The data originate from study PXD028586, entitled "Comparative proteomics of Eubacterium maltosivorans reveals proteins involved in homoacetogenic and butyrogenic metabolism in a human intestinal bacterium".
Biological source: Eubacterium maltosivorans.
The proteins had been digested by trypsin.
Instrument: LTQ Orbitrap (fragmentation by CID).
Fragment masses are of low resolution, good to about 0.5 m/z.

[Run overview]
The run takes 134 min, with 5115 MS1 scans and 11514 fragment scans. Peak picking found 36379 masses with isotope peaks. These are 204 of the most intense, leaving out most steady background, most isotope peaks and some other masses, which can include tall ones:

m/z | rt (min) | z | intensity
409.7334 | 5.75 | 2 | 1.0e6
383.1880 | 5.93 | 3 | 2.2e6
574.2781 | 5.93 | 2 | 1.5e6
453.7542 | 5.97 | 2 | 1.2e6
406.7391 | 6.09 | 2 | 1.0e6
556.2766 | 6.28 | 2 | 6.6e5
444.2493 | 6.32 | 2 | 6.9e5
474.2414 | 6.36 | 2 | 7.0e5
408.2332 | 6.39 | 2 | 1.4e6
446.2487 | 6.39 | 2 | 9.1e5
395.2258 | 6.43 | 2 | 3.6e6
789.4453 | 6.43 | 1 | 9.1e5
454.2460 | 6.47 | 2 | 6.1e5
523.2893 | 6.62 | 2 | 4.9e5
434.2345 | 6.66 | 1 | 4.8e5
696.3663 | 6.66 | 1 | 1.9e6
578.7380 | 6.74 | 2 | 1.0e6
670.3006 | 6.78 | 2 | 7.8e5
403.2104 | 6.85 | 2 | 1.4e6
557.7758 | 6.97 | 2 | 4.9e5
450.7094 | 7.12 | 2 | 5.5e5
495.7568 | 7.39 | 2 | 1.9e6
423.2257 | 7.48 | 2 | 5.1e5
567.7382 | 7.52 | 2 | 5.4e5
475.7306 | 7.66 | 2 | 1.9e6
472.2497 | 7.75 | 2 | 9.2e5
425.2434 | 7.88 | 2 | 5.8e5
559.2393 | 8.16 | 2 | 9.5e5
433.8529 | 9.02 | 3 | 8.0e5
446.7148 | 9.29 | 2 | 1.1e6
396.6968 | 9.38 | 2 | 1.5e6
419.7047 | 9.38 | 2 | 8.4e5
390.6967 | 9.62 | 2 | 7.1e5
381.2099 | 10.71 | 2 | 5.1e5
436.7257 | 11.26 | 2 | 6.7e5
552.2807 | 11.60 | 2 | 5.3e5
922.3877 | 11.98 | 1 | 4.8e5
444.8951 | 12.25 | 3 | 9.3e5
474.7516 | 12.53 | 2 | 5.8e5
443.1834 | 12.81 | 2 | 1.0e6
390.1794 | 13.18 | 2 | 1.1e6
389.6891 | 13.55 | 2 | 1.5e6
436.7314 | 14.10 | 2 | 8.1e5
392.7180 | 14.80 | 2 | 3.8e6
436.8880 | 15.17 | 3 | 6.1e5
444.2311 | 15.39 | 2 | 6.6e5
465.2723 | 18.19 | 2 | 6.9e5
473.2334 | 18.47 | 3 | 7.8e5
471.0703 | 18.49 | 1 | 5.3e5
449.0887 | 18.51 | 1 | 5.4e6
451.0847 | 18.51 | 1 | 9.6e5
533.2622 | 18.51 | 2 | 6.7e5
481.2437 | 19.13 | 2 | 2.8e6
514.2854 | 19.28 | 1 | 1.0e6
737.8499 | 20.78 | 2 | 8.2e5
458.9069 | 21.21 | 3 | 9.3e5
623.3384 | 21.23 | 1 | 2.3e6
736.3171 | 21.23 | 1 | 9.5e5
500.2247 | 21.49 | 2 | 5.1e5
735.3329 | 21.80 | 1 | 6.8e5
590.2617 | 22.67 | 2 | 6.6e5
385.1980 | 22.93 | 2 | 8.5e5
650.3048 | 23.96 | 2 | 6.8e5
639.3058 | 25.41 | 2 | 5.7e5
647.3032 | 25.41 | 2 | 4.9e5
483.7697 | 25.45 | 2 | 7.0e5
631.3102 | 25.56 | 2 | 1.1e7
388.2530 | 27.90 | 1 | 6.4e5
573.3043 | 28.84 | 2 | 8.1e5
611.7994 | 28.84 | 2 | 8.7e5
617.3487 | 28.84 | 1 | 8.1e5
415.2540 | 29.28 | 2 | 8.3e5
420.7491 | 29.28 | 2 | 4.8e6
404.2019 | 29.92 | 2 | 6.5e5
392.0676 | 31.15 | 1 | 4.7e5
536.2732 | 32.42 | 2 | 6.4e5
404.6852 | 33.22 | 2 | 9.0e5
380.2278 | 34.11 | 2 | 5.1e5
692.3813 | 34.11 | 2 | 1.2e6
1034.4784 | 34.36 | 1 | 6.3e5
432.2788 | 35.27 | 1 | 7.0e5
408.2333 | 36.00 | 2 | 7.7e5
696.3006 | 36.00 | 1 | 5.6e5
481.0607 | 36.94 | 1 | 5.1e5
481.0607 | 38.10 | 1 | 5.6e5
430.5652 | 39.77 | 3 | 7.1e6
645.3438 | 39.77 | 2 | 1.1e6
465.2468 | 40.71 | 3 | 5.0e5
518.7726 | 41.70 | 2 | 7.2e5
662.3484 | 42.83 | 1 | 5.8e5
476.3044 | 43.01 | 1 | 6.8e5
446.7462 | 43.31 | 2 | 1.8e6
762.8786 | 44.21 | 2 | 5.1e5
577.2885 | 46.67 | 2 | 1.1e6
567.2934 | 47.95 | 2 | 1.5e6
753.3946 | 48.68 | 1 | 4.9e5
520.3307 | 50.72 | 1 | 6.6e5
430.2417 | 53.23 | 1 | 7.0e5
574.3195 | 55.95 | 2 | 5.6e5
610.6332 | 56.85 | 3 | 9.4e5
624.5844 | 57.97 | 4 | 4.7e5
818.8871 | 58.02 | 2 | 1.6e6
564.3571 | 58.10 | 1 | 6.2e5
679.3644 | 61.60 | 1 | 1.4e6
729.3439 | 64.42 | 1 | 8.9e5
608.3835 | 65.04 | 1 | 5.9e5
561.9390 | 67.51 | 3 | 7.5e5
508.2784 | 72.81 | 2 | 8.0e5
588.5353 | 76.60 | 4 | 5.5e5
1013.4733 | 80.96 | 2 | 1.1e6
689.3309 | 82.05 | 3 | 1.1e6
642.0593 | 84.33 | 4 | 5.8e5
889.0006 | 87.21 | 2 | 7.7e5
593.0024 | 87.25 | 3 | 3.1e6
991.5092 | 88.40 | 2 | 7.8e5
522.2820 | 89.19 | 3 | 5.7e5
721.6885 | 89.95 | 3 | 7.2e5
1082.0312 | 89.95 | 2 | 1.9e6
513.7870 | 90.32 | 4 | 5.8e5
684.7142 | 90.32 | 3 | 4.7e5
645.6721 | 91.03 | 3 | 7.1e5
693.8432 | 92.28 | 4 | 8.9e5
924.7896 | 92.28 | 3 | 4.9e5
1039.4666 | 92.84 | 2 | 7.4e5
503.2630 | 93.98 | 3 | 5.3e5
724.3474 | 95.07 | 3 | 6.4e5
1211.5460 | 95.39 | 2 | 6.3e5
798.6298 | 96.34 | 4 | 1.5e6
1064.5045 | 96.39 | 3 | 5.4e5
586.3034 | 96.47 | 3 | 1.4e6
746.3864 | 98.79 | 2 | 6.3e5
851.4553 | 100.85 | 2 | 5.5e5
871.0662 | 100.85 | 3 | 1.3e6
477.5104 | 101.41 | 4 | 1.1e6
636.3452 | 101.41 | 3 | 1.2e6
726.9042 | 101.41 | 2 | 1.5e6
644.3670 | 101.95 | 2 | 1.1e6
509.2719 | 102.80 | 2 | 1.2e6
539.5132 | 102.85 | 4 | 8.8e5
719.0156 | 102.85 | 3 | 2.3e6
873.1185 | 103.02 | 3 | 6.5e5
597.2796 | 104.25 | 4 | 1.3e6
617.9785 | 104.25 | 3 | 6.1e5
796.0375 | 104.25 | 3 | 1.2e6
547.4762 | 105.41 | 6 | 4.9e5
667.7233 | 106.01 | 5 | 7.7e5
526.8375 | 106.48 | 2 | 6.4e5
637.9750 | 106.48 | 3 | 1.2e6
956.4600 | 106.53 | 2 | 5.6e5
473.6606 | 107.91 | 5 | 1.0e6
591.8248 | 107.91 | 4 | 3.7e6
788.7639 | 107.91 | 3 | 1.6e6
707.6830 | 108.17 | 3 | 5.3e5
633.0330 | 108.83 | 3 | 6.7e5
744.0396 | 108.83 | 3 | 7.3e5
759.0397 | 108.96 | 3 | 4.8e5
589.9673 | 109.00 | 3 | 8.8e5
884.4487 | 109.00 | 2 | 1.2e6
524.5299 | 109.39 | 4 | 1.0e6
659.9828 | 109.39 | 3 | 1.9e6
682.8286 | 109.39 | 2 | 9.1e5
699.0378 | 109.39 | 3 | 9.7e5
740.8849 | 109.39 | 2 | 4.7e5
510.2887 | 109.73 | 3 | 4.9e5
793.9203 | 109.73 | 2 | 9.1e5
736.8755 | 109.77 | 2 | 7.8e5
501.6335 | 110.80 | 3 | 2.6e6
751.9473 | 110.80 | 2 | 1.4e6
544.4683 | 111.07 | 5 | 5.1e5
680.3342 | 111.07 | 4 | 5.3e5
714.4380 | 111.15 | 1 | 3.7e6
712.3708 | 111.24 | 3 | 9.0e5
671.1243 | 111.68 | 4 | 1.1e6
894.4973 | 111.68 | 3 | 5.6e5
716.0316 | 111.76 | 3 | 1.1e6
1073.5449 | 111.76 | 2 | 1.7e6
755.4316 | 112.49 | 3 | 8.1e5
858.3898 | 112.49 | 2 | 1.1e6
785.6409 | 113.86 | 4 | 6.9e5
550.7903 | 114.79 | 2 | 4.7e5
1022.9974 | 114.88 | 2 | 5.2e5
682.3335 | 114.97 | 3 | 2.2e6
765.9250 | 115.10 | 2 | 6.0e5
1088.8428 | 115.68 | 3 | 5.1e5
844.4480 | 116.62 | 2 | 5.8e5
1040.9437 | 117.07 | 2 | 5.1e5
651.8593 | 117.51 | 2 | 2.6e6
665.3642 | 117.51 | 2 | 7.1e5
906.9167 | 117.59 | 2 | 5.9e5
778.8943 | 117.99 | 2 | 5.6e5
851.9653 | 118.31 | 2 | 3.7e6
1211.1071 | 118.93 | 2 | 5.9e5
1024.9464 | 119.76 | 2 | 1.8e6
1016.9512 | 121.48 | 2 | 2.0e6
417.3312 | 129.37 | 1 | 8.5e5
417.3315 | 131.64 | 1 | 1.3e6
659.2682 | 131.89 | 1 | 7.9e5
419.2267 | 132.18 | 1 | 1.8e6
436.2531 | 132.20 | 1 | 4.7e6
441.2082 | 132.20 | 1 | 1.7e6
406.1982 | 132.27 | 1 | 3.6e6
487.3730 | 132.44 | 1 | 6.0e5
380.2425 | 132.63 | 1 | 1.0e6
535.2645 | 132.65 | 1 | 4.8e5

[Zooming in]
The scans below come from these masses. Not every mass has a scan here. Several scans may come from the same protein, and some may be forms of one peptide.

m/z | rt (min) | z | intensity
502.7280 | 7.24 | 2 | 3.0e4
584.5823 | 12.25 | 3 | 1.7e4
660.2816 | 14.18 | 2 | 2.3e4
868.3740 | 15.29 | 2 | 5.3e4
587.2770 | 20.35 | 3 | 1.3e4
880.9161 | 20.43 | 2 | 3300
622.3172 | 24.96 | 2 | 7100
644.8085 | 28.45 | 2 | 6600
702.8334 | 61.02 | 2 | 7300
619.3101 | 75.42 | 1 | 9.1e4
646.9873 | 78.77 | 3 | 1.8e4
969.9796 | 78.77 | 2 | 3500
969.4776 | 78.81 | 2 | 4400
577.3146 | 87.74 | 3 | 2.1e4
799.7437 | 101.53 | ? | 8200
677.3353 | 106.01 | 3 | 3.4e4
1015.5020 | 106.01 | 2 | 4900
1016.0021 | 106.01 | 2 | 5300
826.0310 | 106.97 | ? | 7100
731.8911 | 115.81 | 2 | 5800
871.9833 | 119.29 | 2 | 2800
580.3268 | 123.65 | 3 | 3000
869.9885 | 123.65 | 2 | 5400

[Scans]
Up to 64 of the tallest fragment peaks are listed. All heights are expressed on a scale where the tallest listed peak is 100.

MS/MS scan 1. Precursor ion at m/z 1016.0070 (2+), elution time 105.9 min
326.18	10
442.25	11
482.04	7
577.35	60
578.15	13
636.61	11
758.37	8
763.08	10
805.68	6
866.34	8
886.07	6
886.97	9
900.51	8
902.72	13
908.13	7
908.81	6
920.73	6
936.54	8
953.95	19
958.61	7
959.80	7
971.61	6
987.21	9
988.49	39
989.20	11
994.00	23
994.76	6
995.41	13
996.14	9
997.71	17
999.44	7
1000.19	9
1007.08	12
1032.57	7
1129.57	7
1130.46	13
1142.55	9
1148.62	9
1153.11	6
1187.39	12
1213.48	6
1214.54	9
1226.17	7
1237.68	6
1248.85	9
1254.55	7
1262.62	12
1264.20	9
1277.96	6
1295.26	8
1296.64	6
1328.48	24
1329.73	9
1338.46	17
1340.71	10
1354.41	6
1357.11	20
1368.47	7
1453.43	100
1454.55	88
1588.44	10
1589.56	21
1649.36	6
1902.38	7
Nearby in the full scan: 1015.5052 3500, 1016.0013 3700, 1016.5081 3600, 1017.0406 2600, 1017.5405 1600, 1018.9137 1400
Peak identities:
- b6, 442.25
- y5, 577.35
- y5 iso1, 578.15
- y9-18, 995.41
- b11-18, 999.44
- b11-17, 1000.19
- y10, 1142.55
- y11, 1213.48
- y12, 1328.48
- b14, 1338.46
- b15, 1453.43
- b15 iso1, 1454.55
- y14, 1588.44
Rank 1: AGGNAAFIDAEHALDPVYAK at M+1 (very strong)
Source protein: Protein RecA (recA, A0A4P9C4Q8)

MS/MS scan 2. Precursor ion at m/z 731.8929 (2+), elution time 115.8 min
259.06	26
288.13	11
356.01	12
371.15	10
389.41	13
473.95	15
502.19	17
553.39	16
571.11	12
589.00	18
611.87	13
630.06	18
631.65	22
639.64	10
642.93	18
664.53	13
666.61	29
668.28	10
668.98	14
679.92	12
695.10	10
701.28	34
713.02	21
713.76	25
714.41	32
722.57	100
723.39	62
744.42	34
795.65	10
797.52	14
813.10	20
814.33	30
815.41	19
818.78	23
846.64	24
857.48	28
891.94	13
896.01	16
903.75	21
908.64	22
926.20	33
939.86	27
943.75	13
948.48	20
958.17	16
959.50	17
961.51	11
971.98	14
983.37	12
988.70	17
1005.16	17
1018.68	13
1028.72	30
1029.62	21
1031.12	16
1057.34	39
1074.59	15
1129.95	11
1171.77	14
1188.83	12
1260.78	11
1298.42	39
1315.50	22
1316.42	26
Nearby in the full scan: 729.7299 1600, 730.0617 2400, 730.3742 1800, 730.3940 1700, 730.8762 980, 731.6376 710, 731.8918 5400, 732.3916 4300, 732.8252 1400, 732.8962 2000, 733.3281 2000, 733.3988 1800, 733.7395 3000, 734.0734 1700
Peak identities:
- y2-17, 259.06
- y3-18, 371.15
- y3, 389.41
- y4, 502.19
- y11(2+), 630.06
- b7-18, 701.28
- prec-18(2+), 722.57
- y6, 744.42
- b8-18, 814.33
- b8-18 iso1, 815.41
- y7, 857.48
- b9, 961.51
- y9, 1028.72
- y9 iso1, 1029.62
- b10, 1074.59
- y12, 1315.50
Rank 1: FGETGNLLEIIEK (very strong)
Source protein: Aldehyde:ferredoxin oxidoreductase (CPZ25_012120, A0A4P9CB21)

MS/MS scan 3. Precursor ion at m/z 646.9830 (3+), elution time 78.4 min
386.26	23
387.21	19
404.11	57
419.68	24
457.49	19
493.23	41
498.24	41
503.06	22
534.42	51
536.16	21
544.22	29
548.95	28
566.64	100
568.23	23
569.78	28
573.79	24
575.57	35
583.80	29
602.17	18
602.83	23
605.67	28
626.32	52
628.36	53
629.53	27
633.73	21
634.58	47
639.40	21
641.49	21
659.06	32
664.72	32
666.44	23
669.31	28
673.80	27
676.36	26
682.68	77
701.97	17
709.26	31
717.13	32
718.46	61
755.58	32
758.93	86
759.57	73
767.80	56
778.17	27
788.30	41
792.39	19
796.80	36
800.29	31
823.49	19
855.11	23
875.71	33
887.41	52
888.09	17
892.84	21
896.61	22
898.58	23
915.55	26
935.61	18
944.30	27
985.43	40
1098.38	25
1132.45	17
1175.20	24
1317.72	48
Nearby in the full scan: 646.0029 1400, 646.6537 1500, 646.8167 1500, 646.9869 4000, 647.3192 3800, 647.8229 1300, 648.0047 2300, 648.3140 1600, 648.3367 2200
Peak identities:
- y3, 404.11
- y4, 503.06
- b9(2+), 575.57
- y5, 602.17
- y6, 717.13
- b12(2+), 718.46
- b13(2+), 767.80
- y7, 788.30
- y14(2+) or b14-18(2+), 823.49
- b9-18, 1132.45
Rank 1: EYLKENPEFADVVEQK at M+1 (moderate); alternatively EYLKEN[+0.9840]PEFADVVEQK (very weak)
Source protein: Protein RecA (recA, A0A4P9C4Q8)

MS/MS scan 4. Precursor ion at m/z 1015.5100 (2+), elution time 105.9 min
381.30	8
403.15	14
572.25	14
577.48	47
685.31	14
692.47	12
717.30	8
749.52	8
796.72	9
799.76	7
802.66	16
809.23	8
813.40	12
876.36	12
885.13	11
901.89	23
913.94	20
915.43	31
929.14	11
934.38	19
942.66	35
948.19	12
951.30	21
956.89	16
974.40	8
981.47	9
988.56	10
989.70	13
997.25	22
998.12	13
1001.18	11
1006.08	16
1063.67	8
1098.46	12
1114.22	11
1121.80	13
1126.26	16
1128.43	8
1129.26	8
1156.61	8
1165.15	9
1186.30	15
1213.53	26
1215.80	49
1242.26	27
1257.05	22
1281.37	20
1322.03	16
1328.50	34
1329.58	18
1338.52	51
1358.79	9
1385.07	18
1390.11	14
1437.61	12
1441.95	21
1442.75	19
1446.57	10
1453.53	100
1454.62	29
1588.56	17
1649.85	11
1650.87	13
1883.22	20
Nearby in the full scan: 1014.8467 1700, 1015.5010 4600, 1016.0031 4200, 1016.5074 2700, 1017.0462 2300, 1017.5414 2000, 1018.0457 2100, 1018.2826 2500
Peak identities:
- b7-17 or y10(2+), 572.25
- y5 or b12(2+), 577.48
- b8-17, 685.31
- y8, 876.36
- b19(2+) or y18-18(2+), 942.66
- y18(2+), 951.30
- y11, 1213.53
- y12, 1328.50
- y12 iso1, 1329.58
- b14, 1338.52
- b15, 1453.53
- b15 iso1, 1454.62
- y14, 1588.56
Rank 1: AGGNAAFIDAEHALDPVYAK (strong)
Source protein: Protein RecA (recA, A0A4P9C4Q8)

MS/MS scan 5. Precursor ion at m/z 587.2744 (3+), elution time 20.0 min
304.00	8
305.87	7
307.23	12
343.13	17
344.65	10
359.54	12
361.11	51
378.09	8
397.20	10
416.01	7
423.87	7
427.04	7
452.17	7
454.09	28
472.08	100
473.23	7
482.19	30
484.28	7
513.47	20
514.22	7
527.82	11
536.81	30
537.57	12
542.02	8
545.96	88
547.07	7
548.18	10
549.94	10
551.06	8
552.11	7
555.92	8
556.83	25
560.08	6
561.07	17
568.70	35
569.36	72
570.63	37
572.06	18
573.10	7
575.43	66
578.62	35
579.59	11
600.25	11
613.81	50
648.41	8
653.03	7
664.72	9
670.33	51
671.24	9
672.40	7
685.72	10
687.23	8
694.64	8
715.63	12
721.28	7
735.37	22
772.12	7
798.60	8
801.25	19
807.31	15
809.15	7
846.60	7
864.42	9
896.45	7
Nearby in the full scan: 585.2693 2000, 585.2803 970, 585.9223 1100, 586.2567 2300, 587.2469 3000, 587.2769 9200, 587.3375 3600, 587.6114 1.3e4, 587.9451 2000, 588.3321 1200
Peak identities:
- b4-18, 452.17
- b9(2+), 513.47
- y10(2+), 545.96
- b10(2+), 556.83
- y5, 561.07
- b11(2+), 600.25
- y6, 648.41
- b12(2+), 664.72
- b6, 670.33
- b6 iso1, 671.24
- b13(2+), 715.63
- y7, 735.37
- b14(2+), 772.12
- b15(2+) or y15-18(2+), 807.31
- y8, 864.42
- b8, 896.45
Rank 1: KDEPEAPEESSETLAK (very strong)
Source protein: Protein RecA (recA, A0A4P9C4Q8)

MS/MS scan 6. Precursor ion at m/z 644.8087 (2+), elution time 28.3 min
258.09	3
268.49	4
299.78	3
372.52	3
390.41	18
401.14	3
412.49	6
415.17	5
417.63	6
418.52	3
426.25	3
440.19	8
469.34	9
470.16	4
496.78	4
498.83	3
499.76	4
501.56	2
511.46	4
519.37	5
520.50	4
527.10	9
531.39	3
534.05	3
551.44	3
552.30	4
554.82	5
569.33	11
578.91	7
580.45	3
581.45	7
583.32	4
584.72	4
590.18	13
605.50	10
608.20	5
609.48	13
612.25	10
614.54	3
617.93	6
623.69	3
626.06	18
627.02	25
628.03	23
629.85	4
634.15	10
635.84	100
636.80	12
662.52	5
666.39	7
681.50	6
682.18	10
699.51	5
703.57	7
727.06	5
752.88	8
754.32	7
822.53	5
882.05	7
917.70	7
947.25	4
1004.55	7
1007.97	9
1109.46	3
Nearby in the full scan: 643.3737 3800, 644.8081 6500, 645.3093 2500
Peak identities:
- y4, 390.41
- b5-17, 440.19
- y5, 519.37
- b6-17, 569.33
- y6, 590.18
- prec-18(2+), 635.84
- b7-18, 681.50
- b7, 699.51
- y7, 703.57
- y10, 1004.55
Rank 1: QGVGDELAEGSAR (very strong)
Source protein: Aldehyde:ferredoxin oxidoreductase (CPZ25_012120, A0A4P9CB21)

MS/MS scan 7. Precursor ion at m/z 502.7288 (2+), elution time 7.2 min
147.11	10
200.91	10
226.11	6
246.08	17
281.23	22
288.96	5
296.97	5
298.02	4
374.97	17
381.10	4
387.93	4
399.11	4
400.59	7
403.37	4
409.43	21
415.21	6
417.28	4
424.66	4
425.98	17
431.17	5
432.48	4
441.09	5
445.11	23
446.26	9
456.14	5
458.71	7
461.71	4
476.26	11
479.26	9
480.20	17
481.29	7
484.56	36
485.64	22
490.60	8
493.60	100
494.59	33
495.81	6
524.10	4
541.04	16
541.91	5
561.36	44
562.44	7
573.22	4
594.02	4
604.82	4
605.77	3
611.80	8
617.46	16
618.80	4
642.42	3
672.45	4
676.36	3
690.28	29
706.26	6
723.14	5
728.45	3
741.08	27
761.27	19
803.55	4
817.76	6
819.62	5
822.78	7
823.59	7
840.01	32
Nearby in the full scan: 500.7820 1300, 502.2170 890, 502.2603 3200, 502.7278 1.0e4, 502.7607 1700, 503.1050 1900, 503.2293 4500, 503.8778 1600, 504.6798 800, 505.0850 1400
Peak identities:
- y1, 147.11
- b2-18, 226.11
- y2, 246.08
- y5(2+), 281.23
- b3-18, 296.97
- y3, 374.97
- b4-18, 425.98
- prec-18(2+), 493.60
- b5-18, 541.04
- b5-18 iso1, 541.91
- y5, 561.36
- y5 iso1, 562.44
- y6, 690.28
- b7-18, 741.08
- y7, 761.27
Rank 1: ENAEDAEVK (very strong)
Source protein: Aspartyl beta-hydroxylase (CPZ25_014835, A0A4P9CAE0)

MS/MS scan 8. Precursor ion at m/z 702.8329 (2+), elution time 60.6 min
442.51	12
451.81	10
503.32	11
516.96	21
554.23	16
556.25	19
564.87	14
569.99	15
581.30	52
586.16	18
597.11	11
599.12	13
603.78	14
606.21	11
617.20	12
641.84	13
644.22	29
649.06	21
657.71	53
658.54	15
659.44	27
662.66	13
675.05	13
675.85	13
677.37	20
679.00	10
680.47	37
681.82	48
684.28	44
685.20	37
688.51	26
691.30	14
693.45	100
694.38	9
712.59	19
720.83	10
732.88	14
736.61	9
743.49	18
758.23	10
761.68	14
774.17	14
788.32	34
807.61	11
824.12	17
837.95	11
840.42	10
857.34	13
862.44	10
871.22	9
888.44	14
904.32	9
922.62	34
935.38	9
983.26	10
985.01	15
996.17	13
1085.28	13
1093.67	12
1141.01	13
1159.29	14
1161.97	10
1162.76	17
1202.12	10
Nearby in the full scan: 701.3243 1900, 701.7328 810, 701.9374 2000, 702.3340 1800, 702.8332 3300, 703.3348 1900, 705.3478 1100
Peak identities:
- y4, 503.32
- y10(2+), 581.30
- b5-18, 599.12
- b5, 617.20
- prec-18(2+), 693.45
- y7, 788.32
- y8, 935.38
Rank 1: ENPEFADVVEQK (strong)
Source protein: Protein RecA (recA, A0A4P9C4Q8)

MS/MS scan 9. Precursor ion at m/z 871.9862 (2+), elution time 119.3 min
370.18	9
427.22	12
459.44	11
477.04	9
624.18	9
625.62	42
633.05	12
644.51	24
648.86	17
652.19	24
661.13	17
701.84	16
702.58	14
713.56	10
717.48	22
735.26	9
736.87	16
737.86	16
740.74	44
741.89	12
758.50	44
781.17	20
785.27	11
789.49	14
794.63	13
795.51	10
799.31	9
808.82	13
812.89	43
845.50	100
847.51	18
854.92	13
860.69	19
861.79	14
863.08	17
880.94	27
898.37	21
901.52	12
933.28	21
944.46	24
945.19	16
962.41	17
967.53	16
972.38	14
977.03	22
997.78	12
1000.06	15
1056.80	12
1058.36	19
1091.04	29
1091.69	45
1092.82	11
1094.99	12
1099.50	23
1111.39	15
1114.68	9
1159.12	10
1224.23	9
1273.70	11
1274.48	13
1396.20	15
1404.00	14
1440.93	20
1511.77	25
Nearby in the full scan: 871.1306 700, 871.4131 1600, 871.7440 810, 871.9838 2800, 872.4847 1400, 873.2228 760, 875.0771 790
Peak identities:
- y6, 644.51
- b6, 652.19
- y8, 758.50
- b7, 799.31
- y9, 845.50
- prec-18(2+), 863.08
- b8, 898.37
- y10, 944.46
- b9-18, 967.53
- y11, 1091.69
- y11 iso1, 1092.82
- b11, 1099.50
- b14, 1440.93
- b15, 1511.77
Rank 1: LNLPTIFVSGGPMLAGR (very strong)
Source protein: Dihydroxy-acid dehydratase (ilvD, A0A4P9C8D8)

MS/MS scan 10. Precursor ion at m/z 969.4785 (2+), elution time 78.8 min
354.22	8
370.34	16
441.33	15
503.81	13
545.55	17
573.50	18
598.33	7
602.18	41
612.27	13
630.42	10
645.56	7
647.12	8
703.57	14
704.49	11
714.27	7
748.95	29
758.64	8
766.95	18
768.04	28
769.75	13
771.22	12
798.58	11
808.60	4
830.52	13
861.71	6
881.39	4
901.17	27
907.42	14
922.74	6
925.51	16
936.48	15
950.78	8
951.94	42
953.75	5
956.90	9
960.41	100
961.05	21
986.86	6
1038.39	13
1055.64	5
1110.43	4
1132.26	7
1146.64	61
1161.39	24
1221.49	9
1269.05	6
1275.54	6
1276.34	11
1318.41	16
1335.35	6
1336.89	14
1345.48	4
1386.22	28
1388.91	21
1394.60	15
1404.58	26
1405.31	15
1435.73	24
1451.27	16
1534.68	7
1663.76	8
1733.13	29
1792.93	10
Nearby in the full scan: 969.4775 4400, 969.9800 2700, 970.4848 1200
Peak identities:
- y5, 602.18
- y13(2+), 766.95
- b13(2+), 768.04
- y7-17, 771.22
- prec-18(2+), 960.41
- b9-18, 1132.26
- y10, 1161.39
- b10, 1221.49
- y11, 1275.54
- b11-18, 1318.41
- y12, 1404.58
- b12, 1435.73
- b13, 1534.68
- b14, 1663.76
Rank 1: EYLKENPEFADVVEQK (strong)
Source protein: Protein RecA (recA, A0A4P9C4Q8)

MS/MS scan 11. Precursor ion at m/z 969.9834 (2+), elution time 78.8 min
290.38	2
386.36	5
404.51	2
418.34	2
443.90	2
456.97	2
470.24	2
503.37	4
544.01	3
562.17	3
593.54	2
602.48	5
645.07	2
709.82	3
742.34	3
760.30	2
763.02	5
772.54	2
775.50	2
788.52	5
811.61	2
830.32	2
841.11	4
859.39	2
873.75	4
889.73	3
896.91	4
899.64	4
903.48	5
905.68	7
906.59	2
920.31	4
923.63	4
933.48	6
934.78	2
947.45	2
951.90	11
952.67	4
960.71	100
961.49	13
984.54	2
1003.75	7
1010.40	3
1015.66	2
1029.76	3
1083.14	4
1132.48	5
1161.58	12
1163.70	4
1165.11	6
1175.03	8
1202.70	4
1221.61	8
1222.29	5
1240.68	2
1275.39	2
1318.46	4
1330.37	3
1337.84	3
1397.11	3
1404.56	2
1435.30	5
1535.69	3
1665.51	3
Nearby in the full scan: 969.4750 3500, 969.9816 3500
Peak identities:
- y3-18, 386.36
- y4, 503.37
- y5, 602.48
- b6-17, 760.30
- y7, 788.52
- prec-18(2+), 960.71
- b9-18, 1132.48
- y10, 1161.58
- b10, 1221.61
Rank 1: EYLKENPEFADVVEQK at M+1 (very strong)
Source protein: Protein RecA (recA, A0A4P9C4Q8)

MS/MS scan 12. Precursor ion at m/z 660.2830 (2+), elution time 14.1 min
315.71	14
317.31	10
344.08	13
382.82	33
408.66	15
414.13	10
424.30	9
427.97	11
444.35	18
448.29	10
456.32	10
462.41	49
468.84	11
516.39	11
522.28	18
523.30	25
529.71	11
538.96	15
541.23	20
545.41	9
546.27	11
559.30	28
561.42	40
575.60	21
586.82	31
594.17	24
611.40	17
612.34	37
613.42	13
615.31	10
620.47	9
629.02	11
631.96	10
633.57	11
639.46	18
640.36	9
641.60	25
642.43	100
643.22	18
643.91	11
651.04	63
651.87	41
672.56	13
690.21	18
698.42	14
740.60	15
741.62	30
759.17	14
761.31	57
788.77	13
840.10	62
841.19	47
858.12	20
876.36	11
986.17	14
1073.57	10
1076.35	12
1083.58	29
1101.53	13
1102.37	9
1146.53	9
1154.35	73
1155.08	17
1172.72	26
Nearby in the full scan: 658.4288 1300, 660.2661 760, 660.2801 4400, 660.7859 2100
Relative to scan 7, this peptide measures about 315.11 Da heavier. Shifted by that mass: scan 7's y1 to 462.41 (y4 here), y2 to 561.42 (y5 here), y5 to 876.36 (y8 here).
Peak identities:
- b4, 444.35
- y4, 462.41
- y10(2+), 538.96
- b5-18, 541.23
- b5, 559.30
- y5, 561.42
- b11(2+) or y11-18(2+), 586.82
- b6-18, 612.34
- b6-18 iso1, 613.42
- prec-18(2+), 651.04
- y7, 761.31
- y8, 876.36
- b10-18, 1083.58
- b10, 1101.53
- b10 iso1, 1102.37
- b11, 1172.72
Rank 1: ENAEDAEVKDAE (very strong)
Source protein: Aspartyl beta-hydroxylase (CPZ25_014835, A0A4P9CAE0)

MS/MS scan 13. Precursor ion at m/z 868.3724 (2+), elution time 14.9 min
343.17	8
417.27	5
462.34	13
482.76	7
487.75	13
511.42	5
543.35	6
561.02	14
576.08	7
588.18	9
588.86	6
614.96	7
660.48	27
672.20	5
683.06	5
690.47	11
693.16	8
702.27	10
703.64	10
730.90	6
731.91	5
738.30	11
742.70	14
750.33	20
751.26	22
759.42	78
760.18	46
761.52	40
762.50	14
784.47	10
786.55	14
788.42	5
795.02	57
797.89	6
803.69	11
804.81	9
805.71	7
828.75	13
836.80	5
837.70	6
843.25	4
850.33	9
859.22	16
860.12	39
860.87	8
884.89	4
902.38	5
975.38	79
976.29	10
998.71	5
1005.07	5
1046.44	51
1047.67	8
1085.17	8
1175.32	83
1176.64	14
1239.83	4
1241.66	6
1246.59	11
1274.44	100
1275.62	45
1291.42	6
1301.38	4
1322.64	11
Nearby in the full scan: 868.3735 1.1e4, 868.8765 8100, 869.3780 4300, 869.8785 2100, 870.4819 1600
Against scan 12, the neutral mass is about 416.18 Da heavier. Recurring here: scan 12's y4 and y7. Moved by the same mass: that scan's b5 to 975.38 (b8 here).
Peak identities:
- b3, 417.27
- y4, 462.34
- y5-18, 543.35
- b10(2+), 588.18
- y12(2+) or b5, 660.48
- y6-18, 672.20
- y6, 690.47
- y13(2+), 738.30
- b13(2+), 759.42
- y7, 761.52
- y7 iso1, 762.50
- b14(2+), 795.02
- b7-17, 843.25
- b8, 975.38
- b8 iso1, 976.29
- b9, 1046.44
- b10, 1175.32
- a11, 1246.59
- b11, 1274.44
- b11 iso1, 1275.62
Rank 1: MERENAEDAEVKDAE (very strong)
Source protein: Aspartyl beta-hydroxylase (CPZ25_014835, A0A4P9CAE0)

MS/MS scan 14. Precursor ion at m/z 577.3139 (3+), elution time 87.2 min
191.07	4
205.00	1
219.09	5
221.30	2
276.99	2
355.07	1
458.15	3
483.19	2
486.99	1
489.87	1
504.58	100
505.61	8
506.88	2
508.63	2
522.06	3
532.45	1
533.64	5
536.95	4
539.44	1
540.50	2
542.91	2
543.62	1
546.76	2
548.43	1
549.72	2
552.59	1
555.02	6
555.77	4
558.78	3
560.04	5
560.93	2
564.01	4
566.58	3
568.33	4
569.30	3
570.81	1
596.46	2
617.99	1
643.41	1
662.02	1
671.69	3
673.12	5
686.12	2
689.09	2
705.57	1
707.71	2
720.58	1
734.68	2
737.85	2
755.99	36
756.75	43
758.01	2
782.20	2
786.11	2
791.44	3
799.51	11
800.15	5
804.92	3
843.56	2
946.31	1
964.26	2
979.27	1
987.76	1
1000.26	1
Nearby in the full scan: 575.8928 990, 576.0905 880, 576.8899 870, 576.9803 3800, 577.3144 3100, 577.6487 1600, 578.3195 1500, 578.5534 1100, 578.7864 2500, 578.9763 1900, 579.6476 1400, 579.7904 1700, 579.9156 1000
Peak identities:
- a2, 191.07
- b2, 219.09
- y13(3+), 504.58
- y9(2+), 522.06
- y13(2+), 755.99
- y14(2+), 799.51
- y7, 843.56
Rank 1: MSPEELQAIKDKLAR at M+1 (strong); alternatively MSPEELQ[+0.9840]AIKDKLAR (very weak)
Source protein: Aspartyl beta-hydroxylase (CPZ25_014835, A0A4P9CAE0)

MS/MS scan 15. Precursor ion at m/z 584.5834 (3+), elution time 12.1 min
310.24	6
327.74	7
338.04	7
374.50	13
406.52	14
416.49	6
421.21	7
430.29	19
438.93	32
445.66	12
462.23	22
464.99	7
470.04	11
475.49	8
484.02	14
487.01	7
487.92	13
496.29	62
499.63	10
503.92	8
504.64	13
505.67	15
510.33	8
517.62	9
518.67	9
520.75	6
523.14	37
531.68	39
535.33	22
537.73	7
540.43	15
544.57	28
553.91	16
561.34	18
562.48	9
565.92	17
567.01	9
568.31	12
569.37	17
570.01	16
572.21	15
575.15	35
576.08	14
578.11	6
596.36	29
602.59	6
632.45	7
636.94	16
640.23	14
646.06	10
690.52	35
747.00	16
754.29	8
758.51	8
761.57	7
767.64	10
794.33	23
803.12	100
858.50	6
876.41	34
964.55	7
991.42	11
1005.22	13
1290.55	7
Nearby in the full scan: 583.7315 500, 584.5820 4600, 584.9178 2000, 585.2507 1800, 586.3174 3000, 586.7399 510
Relative to scan 13, the neutral mass is about 16.00 Da heavier. Recurring here: scan 13's y4, y6 and y7. Shifted by that mass, divided by the ion's charge: scan 13's b8 to 991.42, b11 to 1290.55, b13(2+) to 767.64.
Peak identities:
- y8(2+) or b7(2+), 438.93
- y4, 462.23
- b8(2+), 496.29
- b9(2+), 531.68
- y5, 561.34
- y5 iso1, 562.48
- b11-18(2+), 636.94
- b11(2+), 646.06
- y6, 690.52
- b13-18(2+), 758.51
- y7, 761.57
- b13(2+), 767.64
- y14(2+) or b14(2+), 803.12
- y8 or b7, 876.41
- b8, 991.42
- b11, 1290.55
Rank 1: M[+15.9949]ERENAEDAEVKDAE (very strong)
Source protein: Aspartyl beta-hydroxylase (CPZ25_014835, A0A4P9CAE0)

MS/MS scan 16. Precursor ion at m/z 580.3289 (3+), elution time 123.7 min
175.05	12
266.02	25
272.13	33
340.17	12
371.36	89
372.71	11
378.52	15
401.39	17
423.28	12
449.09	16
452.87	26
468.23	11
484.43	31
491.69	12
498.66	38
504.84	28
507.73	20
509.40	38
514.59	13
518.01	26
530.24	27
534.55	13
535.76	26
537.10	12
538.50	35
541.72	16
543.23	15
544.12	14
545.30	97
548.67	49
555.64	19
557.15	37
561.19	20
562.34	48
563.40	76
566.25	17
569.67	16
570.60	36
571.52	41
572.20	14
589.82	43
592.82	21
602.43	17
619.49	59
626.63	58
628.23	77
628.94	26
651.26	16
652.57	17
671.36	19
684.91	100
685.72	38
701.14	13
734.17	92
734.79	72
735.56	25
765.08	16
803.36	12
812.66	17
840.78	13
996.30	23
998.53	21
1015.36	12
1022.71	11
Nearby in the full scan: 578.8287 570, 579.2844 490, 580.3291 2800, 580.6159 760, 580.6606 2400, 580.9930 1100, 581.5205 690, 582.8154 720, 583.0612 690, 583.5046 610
Peak identities:
- y1, 175.05
- y2, 272.13
- y3, 371.36
- y4, 484.43
- b11(2+), 507.73
- b6, 543.23
- b12-18(2+), 548.67
- y5, 555.64
- b12(2+), 557.15
- y11(2+), 563.40
- b13(2+), 592.82
- b14-18(2+), 619.49
- y6, 626.63
- b14(2+), 628.23
- b15(2+), 684.91
- b16(2+), 734.79
- y8 or b9, 812.66
Rank 1: SGAIDVAVVDSVAALVPR (very strong)
Source protein: Protein RecA (recA, A0A4P9C4Q8)

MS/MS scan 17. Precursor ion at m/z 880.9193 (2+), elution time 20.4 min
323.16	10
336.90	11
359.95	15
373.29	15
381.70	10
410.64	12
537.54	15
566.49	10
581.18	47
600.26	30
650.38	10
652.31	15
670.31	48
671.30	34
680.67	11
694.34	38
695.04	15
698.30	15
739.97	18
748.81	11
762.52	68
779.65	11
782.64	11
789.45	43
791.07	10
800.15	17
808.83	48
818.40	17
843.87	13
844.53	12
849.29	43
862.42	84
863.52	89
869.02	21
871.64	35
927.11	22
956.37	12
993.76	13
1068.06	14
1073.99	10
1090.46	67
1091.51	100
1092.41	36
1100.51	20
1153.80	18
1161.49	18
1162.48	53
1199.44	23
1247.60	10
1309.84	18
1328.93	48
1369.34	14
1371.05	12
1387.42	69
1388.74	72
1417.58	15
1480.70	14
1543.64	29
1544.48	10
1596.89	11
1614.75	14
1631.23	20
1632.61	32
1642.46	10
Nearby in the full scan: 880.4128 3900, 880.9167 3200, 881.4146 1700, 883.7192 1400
Peak identities:
- b3, 373.29
- b5-18 or y11(2+), 581.18
- b11(2+), 600.26
- b6-18, 652.31
- b6, 670.31
- y13(2+), 694.34
- prec-18(2+), 871.64
- y10, 1090.46
- y11, 1161.49
- b11, 1199.44
- y13, 1387.42
Rank 1: KDEPEAPEESSETLAK at M+1 (moderate)
Source protein: Protein RecA (recA, A0A4P9C4Q8), if the peptide is right

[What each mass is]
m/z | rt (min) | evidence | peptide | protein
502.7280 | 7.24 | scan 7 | ENAEDAEVK | Aspartyl beta-hydroxylase (A0A4P9CAE0)
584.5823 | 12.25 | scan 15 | M[+15.9949]ERENAEDAEVKDAE | Aspartyl beta-hydroxylase (A0A4P9CAE0)
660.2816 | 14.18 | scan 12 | ENAEDAEVKDAE | Aspartyl beta-hydroxylase (A0A4P9CAE0)
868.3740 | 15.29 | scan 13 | MERENAEDAEVKDAE | Aspartyl beta-hydroxylase (A0A4P9CAE0)
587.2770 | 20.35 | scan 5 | KDEPEAPEESSETLAK | recA
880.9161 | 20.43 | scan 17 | KDEPEAPEESSETLAK at M+1 (uncertain) | recA, if the peptide is right
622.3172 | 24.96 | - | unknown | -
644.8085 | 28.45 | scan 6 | QGVGDELAEGSAR | Aldehyde:ferredoxin oxidoreductase (A0A4P9CB21)
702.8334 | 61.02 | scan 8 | ENPEFADVVEQK | recA
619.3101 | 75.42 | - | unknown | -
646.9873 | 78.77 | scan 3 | EYLKENPEFADVVEQK at M+1 (uncertain) | recA
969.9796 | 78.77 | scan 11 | EYLKENPEFADVVEQK at M+1 | recA
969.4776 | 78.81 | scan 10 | EYLKENPEFADVVEQK | recA
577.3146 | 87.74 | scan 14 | MSPEELQAIKDKLAR at M+1 | Aspartyl beta-hydroxylase (A0A4P9CAE0)
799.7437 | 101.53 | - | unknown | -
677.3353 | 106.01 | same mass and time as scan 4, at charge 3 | AGGNAAFIDAEHALDPVYAK | recA
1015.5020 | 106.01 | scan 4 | AGGNAAFIDAEHALDPVYAK | recA
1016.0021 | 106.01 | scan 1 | AGGNAAFIDAEHALDPVYAK at M+1 | recA
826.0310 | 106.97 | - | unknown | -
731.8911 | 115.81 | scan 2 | FGETGNLLEIIEK | Aldehyde:ferredoxin oxidoreductase (A0A4P9CB21)
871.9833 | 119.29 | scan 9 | LNLPTIFVSGGPMLAGR | ilvD
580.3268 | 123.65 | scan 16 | SGAIDVAVVDSVAALVPR | recA
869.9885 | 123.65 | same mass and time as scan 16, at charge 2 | SGAIDVAVVDSVAALVPR | recA

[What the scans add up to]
- Scans 1, 3, 4, 5, 8, 10, 11 and 16: 5 peptides of Protein RecA (recA, A0A4P9C4Q8). These scans cover residues 101-120, 150-167, 322-337 and 345-360 of its 386 residues. Scan 17 may belong here too.
- Scans 2 and 6: 2 peptides of Aldehyde:ferredoxin oxidoreductase (CPZ25_012120, A0A4P9CB21). These scans cover residues 360-372 and 377-389 of its 630 residues.
- Scans 7, 12, 13, 14 and 15: 4 peptides of Aspartyl beta-hydroxylase (CPZ25_014835, A0A4P9CAE0). These scans cover residues 86-115 of its 115 residues.